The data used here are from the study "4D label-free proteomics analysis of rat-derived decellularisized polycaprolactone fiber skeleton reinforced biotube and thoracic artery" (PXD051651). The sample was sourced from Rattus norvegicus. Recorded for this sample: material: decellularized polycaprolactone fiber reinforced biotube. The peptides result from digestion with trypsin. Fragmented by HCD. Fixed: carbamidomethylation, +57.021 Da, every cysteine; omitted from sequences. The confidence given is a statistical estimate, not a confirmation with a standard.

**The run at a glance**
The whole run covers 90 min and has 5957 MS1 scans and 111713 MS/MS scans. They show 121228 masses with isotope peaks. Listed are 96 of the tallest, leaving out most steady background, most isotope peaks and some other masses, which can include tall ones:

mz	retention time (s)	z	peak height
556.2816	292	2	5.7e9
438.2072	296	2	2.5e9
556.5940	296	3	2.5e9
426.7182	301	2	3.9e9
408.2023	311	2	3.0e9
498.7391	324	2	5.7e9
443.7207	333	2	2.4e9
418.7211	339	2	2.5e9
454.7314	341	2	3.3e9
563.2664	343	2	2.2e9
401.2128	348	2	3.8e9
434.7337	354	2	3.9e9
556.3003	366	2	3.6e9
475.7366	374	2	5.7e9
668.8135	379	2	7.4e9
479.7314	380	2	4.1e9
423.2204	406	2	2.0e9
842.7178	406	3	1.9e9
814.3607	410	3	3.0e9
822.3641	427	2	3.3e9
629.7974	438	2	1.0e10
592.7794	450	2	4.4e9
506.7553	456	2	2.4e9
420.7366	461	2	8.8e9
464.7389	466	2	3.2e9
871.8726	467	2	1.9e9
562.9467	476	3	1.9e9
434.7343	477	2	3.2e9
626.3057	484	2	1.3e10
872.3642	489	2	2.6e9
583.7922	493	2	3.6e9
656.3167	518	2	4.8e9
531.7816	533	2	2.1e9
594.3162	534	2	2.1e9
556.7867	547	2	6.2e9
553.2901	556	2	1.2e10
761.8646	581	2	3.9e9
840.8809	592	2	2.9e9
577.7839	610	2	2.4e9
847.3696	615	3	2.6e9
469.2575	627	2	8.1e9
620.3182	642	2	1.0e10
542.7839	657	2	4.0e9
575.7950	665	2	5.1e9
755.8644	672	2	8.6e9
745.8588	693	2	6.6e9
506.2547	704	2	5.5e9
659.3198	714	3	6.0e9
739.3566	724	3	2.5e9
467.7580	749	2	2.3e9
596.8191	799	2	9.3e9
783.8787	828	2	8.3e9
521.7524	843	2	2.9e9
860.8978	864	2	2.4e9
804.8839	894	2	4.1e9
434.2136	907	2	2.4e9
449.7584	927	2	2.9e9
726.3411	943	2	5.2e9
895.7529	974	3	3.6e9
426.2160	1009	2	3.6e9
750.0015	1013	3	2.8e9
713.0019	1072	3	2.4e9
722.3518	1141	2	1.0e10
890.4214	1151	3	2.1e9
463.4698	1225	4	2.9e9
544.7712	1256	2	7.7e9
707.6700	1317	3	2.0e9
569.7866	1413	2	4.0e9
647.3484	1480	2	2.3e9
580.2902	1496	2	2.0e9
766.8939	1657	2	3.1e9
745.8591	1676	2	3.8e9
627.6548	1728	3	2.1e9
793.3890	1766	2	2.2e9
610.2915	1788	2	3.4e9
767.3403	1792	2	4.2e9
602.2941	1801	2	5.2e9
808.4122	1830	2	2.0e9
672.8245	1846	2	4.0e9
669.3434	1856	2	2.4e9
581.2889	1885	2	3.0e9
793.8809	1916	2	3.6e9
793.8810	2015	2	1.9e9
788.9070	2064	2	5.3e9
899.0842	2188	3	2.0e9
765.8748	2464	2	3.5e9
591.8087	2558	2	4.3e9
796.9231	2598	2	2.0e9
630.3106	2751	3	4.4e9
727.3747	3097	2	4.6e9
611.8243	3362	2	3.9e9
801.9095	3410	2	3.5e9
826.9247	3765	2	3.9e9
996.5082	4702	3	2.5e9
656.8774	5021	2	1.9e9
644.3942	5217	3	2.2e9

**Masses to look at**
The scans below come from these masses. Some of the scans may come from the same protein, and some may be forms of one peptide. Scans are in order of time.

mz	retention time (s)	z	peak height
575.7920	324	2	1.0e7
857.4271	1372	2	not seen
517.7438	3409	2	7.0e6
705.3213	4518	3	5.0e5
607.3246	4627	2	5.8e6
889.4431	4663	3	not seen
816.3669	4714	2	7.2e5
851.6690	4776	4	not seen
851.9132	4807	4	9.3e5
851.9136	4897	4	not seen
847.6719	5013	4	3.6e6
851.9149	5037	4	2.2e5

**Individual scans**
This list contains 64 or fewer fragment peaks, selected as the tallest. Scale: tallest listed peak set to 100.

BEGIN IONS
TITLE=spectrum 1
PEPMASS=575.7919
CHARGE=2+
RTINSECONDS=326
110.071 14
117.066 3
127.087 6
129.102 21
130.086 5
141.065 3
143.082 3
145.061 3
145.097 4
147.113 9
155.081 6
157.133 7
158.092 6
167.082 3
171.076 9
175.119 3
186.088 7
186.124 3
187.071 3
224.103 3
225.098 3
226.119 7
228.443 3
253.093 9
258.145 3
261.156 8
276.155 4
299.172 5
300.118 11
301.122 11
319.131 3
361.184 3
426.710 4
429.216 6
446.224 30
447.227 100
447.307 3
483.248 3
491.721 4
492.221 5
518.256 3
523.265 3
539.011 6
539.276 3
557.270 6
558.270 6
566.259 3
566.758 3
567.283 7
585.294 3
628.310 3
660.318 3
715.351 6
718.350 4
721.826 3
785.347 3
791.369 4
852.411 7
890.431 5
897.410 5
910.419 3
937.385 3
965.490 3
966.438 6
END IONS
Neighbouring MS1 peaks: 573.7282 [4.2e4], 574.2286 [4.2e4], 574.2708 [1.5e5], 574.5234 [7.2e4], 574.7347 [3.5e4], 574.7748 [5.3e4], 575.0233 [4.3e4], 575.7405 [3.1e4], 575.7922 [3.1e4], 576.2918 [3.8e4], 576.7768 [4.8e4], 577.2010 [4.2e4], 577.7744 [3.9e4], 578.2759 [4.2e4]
Peptide call: NALHSHMVNK, 99%
Peak assignments: immonium H 110.071, y1-H2O 129.102, y1-NH3 130.086, y1 147.113, a2 158.092, b2 186.088, y2 261.156, b3 299.172, y7++ 426.710, y8++ 483.248, b5 523.265, precursor-NH3++ 567.283, b6 660.318, y6 715.351, b7 791.369, y7 852.411, b8 890.431, y8 965.490

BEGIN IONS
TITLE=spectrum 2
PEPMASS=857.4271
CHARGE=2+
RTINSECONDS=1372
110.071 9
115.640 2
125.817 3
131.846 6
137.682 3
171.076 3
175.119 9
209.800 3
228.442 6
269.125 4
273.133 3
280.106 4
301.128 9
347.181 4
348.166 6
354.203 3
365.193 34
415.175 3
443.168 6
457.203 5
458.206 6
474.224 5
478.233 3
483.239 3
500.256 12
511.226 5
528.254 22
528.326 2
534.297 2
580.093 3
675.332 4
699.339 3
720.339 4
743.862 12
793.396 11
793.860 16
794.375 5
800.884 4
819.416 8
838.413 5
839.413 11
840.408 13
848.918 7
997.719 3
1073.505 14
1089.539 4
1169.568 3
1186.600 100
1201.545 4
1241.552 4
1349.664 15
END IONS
Peptide call: INHYPNGVVTVNCAR, 99%
Peak assignments: immonium H 110.071, y1 175.119, PNG internal 269.125, HY-CO internal 273.133, HY internal 301.128, b3-H2O 347.181, b3-NH3 348.166, b3 365.193, b4-NH3 511.226, b4 528.254, y12++ 675.332, y6 720.339, y13++ 743.862, y14++ 800.884, y7 819.416, precursor-NH3++ 848.918, y10 1089.539, y11-NH3 1169.568, y11 1186.600, y12 1349.664

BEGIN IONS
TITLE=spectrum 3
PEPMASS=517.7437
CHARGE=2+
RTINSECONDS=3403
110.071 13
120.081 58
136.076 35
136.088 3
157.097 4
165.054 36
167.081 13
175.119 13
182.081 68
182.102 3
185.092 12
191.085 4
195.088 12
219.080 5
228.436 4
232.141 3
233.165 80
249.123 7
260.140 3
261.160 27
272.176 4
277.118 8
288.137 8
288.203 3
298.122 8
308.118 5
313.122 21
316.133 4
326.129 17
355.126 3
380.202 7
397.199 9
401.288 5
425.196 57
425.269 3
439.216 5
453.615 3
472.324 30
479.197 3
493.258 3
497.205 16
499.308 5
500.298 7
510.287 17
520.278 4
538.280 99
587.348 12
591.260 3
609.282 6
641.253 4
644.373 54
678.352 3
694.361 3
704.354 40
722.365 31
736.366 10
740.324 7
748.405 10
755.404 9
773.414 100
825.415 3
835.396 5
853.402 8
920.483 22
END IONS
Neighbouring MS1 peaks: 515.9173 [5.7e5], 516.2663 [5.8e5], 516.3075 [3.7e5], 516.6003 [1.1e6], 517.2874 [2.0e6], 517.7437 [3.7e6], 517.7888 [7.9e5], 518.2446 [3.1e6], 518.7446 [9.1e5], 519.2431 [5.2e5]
Peptide call: HGMVIPSMY, 99%
Peak assignments: immonium H 110.071, immonium Y 136.076, y1 182.081, b2 195.088, GMV internal 288.137, PSM-H2O internal 298.122, b3-H2O 308.118, y2 313.122, PSM internal 316.133, b3 326.129, a4 397.199, b4 425.196, y4-H2O 479.197, y4 497.205, a5 510.287, b5 538.280, b7-H2O 704.354, b7 722.365, a8 825.415, b8-H2O 835.396, b8 853.402

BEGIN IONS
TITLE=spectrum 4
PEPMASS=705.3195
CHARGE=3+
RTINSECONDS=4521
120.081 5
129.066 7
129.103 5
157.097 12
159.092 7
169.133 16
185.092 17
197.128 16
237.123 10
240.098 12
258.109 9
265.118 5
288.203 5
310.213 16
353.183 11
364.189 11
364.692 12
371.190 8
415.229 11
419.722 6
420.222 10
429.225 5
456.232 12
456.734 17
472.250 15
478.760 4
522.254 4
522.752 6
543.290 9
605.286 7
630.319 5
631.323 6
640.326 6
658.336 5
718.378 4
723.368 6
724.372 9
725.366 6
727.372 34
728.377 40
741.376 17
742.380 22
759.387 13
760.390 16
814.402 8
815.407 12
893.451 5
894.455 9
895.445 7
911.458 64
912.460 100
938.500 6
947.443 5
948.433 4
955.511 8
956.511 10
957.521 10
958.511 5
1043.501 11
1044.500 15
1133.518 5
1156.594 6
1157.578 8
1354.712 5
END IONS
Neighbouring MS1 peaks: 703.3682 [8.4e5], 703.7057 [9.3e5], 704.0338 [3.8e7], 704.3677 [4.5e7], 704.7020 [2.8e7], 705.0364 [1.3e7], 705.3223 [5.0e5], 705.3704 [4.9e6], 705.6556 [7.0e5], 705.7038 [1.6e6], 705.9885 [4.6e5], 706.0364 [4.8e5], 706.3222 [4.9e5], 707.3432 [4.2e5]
Peptide call: TYFAPSNEAWDNLDSDIR, 85%
Peak assignments: immonium F 120.081, immonium W 159.092, a2 237.123, b2 265.118, y2 288.203, y4-H2O 472.250, y5 605.286, y6 718.378, y7-H2O 814.402, y8 947.443, y9 1133.518

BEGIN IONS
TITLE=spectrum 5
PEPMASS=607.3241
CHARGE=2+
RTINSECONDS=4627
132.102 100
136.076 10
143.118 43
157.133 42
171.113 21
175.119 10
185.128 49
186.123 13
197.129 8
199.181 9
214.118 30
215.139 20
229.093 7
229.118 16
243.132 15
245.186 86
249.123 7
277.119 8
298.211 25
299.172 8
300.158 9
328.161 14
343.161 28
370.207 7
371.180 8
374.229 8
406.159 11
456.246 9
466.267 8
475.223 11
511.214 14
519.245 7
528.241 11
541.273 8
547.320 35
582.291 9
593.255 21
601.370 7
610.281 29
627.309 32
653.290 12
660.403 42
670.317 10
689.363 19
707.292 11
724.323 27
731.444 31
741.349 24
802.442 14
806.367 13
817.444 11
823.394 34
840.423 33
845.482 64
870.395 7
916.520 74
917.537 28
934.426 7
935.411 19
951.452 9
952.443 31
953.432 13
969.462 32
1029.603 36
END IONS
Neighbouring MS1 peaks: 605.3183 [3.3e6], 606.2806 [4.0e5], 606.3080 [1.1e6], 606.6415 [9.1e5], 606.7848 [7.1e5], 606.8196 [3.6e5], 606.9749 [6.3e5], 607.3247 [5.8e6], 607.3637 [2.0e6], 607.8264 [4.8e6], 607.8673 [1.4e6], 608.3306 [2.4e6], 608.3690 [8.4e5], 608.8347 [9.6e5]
Peptide call: GLENNVNVELL, 99%
Peak assignments: y1 132.102, a2 143.118, b2 171.113, y2 245.186, b3 300.158, NNV internal 328.161, NVE internal 343.161, y3 374.229, NVEL internal 456.246, b5-NH3 511.214, b5 528.241, b6-NH3 610.281, b6 627.309, b7-NH3 724.323, b7 741.349, b8-NH3 823.394, b8 840.423, b9-H2O 951.452, b9-NH3 952.443, b9 969.462

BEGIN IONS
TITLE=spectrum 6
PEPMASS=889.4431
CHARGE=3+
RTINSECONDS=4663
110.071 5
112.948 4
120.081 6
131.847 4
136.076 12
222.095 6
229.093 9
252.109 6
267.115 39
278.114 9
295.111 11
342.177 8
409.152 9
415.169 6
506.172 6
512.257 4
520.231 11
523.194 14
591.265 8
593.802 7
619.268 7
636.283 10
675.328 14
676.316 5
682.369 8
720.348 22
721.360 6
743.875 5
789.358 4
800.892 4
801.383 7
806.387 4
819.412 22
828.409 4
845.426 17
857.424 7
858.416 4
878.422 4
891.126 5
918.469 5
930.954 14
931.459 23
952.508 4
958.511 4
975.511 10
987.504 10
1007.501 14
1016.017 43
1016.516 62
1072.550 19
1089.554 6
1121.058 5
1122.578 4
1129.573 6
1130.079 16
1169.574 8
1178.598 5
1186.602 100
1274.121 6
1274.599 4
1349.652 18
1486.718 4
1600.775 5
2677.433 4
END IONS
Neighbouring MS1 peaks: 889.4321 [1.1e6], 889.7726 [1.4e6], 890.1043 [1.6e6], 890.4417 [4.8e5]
Relative to scan 2, the neutral mass is about 952.47 Da heavier. Shared peaks include that scan's y6, y7, y10, y11, y12, y12++, y13++ and y14++.
Peptide call: MYNNLGLFINHYPNGVVTVNCAR, 90%
Peak assignments: immonium H 110.071, immonium F 120.081, immonium Y 136.076, NN internal 229.093, y4-NH3++ 252.109, a2 267.115, YN internal 278.114, b2 295.111, NNL internal 342.177, b3 409.152, b4-NH3 506.172, y4 520.231, b4 523.194, y11++ 593.802, b5 636.283, y12++ 675.328, y6 720.348, y13++ 743.875, b7-NH3 789.358, y14++ 800.892, b7 806.387, y7 819.412, y15++ 857.424, y8 918.469, y16++ 930.954, y16++ iso1 931.459, y9 975.511, y17++ 987.504, y18-NH3++ 1007.501, y18++ 1016.017, y18++ iso1 1016.516, y19++ 1072.550, y10 1089.554, y20-NH3++ 1121.058, y20++ 1129.573, y11-NH3 1169.574, y11 1186.602, y12 1349.652, y13 1486.718, y14 1600.775

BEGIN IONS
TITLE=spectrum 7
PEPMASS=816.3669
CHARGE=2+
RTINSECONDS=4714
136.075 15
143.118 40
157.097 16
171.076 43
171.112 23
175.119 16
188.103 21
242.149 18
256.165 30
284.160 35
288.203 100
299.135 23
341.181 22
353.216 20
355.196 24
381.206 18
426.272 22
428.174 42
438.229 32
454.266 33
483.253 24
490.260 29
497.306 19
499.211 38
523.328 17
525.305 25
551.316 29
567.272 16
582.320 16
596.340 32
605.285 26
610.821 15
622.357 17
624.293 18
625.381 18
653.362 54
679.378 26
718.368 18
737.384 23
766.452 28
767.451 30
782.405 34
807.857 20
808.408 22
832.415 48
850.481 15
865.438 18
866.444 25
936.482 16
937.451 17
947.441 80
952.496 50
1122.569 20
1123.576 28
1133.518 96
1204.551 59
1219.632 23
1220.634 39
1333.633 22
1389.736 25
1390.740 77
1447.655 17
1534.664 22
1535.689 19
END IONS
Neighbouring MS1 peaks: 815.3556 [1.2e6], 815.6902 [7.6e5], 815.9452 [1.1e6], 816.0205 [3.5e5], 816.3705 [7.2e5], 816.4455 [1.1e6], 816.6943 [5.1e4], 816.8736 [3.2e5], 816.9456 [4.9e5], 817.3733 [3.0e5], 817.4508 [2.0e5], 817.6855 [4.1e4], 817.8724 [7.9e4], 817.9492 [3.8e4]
Compared with scan 4, the neutral mass is about 482.22 Da lighter. Shared peaks include that scan's y2, y5, y6, y8 and y9.
Peptide call: PSNEAWDNLDSDIR, 99%
Peak assignments: a2 157.097, y1 175.119, y2 288.203, b3 299.135, b4 428.174, y4 490.260, b5 499.211, y9++ 567.272, y5 605.285, y6 718.368, precursor-NH3++ 807.857, y7 832.415, y8 947.441, y9 1133.518, y10 1204.551, y12 1447.655, y13 1534.664

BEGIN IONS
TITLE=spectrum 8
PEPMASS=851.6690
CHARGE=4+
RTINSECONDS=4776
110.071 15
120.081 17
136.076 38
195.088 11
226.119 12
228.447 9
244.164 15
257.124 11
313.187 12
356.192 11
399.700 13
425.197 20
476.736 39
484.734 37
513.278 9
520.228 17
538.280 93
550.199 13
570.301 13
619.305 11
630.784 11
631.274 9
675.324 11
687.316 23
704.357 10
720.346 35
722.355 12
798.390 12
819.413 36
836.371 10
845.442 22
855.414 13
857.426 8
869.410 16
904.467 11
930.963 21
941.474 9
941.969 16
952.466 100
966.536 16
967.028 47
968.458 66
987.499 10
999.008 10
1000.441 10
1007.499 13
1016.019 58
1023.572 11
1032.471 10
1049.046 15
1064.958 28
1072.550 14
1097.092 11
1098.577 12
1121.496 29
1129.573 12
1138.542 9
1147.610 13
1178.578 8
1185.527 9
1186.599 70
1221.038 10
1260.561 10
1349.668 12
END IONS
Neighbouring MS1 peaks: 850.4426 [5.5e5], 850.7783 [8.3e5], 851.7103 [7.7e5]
Compared with scan 6, the neutral mass is about 737.34 Da heavier. Shared peaks include scan 6's y12, y12++, y15++, y16++, y17++, y18++, y19++ and y20++. Moved by the same mass: scan 6's b2 to 1032.471 (b9 here), b4 to 1260.561 (b11 here).
Peptide call: HGMVIPSM(+15.99)YNNLGLFINHYPNGVVTVNCAR, 99%
Peak assignments: immonium H 110.071, immonium F 120.081, immonium Y 136.076, b2 195.088, b4 425.197, y4 520.228, b5 538.280, y5 619.305, b11++ 630.784, y12++ 675.324, b12++ 687.316, b7-H2O 704.357, y6 720.346, b7 722.355, y7 819.413, y15++ 857.426, b8 869.410, y16++ 930.963, b9-CH4SO 968.458, y17++ 987.499, y18-NH3++ 1007.499, y18++ 1016.019, b9 1032.471, y19++ 1072.550, y20++ 1129.573, y11 1186.599, b11 1260.561, y12 1349.668

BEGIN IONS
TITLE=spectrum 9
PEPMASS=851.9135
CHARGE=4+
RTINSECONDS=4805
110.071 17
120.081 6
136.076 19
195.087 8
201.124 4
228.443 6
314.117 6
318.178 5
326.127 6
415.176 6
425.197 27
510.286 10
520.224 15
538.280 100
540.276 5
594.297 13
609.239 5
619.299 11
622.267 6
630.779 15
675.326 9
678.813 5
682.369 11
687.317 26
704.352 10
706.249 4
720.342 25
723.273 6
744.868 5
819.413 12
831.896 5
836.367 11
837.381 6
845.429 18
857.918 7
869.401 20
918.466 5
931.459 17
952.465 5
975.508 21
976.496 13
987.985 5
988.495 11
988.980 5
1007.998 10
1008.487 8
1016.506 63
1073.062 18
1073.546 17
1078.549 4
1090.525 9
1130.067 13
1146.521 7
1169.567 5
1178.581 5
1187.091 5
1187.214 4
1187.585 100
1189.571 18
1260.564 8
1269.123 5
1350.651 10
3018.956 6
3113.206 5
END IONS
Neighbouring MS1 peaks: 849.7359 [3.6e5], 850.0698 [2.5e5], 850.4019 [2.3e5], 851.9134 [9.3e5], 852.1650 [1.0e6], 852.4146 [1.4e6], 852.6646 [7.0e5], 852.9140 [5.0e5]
Compared with scan 8, the neutral mass is about 0.98 Da heavier. Recurring here: that scan's b8, b11, b11++, b12++, y4, y5, y6 and y7. Moved by the same mass, divided by the ion's charge: scan 8's y11 to 1187.585, y12 to 1350.651, y15++ to 857.918, y16++ to 931.459, y17++ to 987.985.
Peptide call: HGMVIPSM(+15.99)YNNLGLFINHYPN(+0.98)GVVTVNCAR, 90%
Peak assignments: immonium H 110.071, immonium F 120.081, immonium Y 136.076, b2 195.087, VT internal 201.124, GLF internal 318.178, b3 326.127, b4 425.197, a5 510.286, y4 520.224, b5 538.280, y11++ 594.297, y5 619.299, b11-NH3++ 622.267, b11++ 630.779, b12-NH3++ 678.813, b12++ 687.317, b7-H2O 704.352, y6 720.342, PSM(+15.99)YNN internal 723.273, y7 819.413, b15-NH3++ 837.381, y15++ 857.918, b8 869.401, y8 918.466, y16++ 931.459, y9 975.508, y17++ 987.985, y17++ iso1 988.495, y18-NH3++ 1007.998, y18++ 1016.506, y19++ 1073.062, y10 1090.525, y20++ 1130.067, b10 1146.521, y11-H2O 1169.567, y21-NH3++ 1178.581, y21++ 1187.091, y11 1187.585, b11 1260.564, y12 1350.651

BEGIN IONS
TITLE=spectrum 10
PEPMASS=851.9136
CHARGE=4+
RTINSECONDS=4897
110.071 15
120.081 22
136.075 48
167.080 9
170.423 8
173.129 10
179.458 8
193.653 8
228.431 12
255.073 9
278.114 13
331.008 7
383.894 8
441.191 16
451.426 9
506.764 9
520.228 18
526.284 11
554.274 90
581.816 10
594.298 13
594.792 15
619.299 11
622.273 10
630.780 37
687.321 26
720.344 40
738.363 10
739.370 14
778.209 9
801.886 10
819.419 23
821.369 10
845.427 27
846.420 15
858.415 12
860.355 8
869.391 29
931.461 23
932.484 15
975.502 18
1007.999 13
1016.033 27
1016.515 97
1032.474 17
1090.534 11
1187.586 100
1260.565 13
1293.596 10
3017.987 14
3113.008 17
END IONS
Same precursor as scan 9, but 2 min later. A modification may sit on another residue here, which would move the fragments between the two sites. Recurring here: scan 9's y6, y7, y9, y10, y11, y11++, y16++ and y18++.
Peptide call: HGM(+15.99)VIPSMYNNLGLFINHYPN(+0.98)GVVTVNCAR, 95%
Peak assignments: immonium H 110.071, immonium F 120.081, immonium Y 136.075, YN internal 278.114, b4 441.191, y4 520.228, a5 526.284, b5 554.274, y11++ 594.298, y5 619.299, b11-NH3++ 622.273, b11++ 630.780, b12++ 687.321, y6 720.344, b7 738.363, y7 819.419, b8 869.391, y16++ 931.461, y9 975.502, y18-NH3++ 1007.999, y18++ 1016.515, b9 1032.474, y10 1090.534, y11 1187.586, b11 1260.565, b23++ 1293.596

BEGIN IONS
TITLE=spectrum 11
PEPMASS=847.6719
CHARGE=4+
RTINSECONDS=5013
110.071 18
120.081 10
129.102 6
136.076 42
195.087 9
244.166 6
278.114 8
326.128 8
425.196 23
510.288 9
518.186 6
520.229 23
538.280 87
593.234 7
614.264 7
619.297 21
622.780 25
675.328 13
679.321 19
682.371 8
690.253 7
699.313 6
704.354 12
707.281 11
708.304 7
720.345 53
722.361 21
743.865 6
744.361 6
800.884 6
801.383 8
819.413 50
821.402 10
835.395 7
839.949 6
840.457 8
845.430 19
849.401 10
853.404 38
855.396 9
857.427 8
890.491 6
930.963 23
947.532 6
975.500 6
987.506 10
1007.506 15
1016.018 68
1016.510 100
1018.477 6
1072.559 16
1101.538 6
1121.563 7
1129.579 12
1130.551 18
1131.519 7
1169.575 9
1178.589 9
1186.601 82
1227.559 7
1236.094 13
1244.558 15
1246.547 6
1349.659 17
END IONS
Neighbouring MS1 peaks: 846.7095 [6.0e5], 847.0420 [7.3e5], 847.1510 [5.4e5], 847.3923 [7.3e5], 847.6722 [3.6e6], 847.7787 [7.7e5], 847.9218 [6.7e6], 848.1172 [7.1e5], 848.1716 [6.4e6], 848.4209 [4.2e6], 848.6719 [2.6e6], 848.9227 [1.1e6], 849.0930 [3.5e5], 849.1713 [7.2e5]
Against scan 8, this peptide measures about 15.99 Da lighter. Recurring here: that scan's y12, y12++, y15++, y16++, y17++, y18++, y19++ and y20++. Shifted by that mass, divided by the ion's charge: scan 8's b8 to 853.404, b11 to 1244.558, b11++ to 622.780, b12++ to 679.321.
Peptide call: HGMVIPSMYNNLGLFINHYPNGVVTVNCAR, 99%
Peak assignments: immonium H 110.071, immonium F 120.081, immonium Y 136.076, b2 195.087, YN internal 278.114, b3 326.128, b4 425.196, a5 510.288, y4 520.229, b5 538.280, PSMYN internal 593.234, b11-NH3++ 614.264, y5 619.297, b11++ 622.780, y12++ 675.328, b12++ 679.321, b13-NH3++ 699.313, b7-H2O 704.354, PSMYNN internal 707.281, y6 720.345, b7 722.361, y13++ 743.865, y13++ iso1 744.361, y14++ 800.884, y14++ iso1 801.383, y7 819.413, b8-H2O 835.395, b8 853.404, y15++ 857.427, y16++ 930.963, y9 975.500, y17++ 987.506, y18-NH3++ 1007.506, y18++ 1016.018, y18++ iso1 1016.510, y19++ 1072.559, b19++ 1101.538, y20++ 1129.579, y11-NH3 1169.575, y11 1186.601, b11 1244.558, y12 1349.659

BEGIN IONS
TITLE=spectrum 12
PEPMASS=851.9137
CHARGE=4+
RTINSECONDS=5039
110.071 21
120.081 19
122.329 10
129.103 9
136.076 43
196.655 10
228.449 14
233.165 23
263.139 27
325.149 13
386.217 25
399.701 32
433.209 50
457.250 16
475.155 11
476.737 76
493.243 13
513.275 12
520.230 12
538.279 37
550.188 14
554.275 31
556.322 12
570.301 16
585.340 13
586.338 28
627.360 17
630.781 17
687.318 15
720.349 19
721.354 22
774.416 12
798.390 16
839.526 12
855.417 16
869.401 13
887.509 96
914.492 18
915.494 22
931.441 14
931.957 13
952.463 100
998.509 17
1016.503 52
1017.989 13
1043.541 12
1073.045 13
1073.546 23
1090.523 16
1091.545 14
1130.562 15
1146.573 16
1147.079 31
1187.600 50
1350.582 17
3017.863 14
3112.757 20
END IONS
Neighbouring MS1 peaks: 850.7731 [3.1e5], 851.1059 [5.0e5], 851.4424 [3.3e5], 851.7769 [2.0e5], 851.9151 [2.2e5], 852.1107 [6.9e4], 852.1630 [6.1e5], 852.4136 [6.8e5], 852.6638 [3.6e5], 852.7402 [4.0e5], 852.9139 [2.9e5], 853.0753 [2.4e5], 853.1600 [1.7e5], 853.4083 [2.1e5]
Peptide call: HGMVIPSM(+15.99)YNNLGLFINHYPN(+0.98)GVVTVNCAR, 45%; HGMVIP(+15.99)SMYNNLGLFINHYPN(+0.98)GVVTVNCAR, 20%; HGM(+15.99)VIPSMYNNLGLFINHYPN(+0.98)GVVTVNCAR, 20%
The fragments leave the site open.
Peak assignments, assuming the first: immonium H 110.071, immonium F 120.081, immonium Y 136.076, y4 520.230, b5 538.279, b11++ 630.781, b12++ 687.318, y6 720.349, b8 869.401, y16++ 931.441, y18++ 1016.503, y19++ 1073.045, y19++ iso1 1073.546, y10 1090.523, y11 1187.600

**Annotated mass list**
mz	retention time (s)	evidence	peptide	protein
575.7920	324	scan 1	NALHSHMVNK	Postn
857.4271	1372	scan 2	INHYPNGVVTVNCAR	Postn
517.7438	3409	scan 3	HGMVIPSMY	Postn
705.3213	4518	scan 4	TYFAPSNEAWDNLDSDIR	Postn
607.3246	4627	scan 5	GLENNVNVELL	Postn
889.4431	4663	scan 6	MYNNLGLFINHYPNGVVTVNCAR	Postn
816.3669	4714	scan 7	PSNEAWDNLDSDIR	Postn
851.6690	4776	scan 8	HGMVIPSM(+15.99)YNNLGLFINHYPNGVVTVNCAR	Postn
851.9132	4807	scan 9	HGMVIPSM(+15.99)YNNLGLFINHYPN(+0.98)GVVTVNCAR	Postn
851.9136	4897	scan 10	HGM(+15.99)VIPSMYNNLGLFINHYPN(+0.98)GVVTVNCAR	Postn
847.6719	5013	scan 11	HGMVIPSMYNNLGLFINHYPNGVVTVNCAR	Postn
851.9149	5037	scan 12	HGMVIPSM(+15.99)YNNLGLFINHYPN(+0.98)GVVTVNCAR (site uncertain)	Postn

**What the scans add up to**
- Scans 1, 2, 3, 4, 5, 6, 7, 8, 9, 10, 11 and 12: 8 peptides of Periostin (Postn, A0A8I6AHK0). These scans cover residues 135-152, 154-174 and 183-212 of its 838 residues.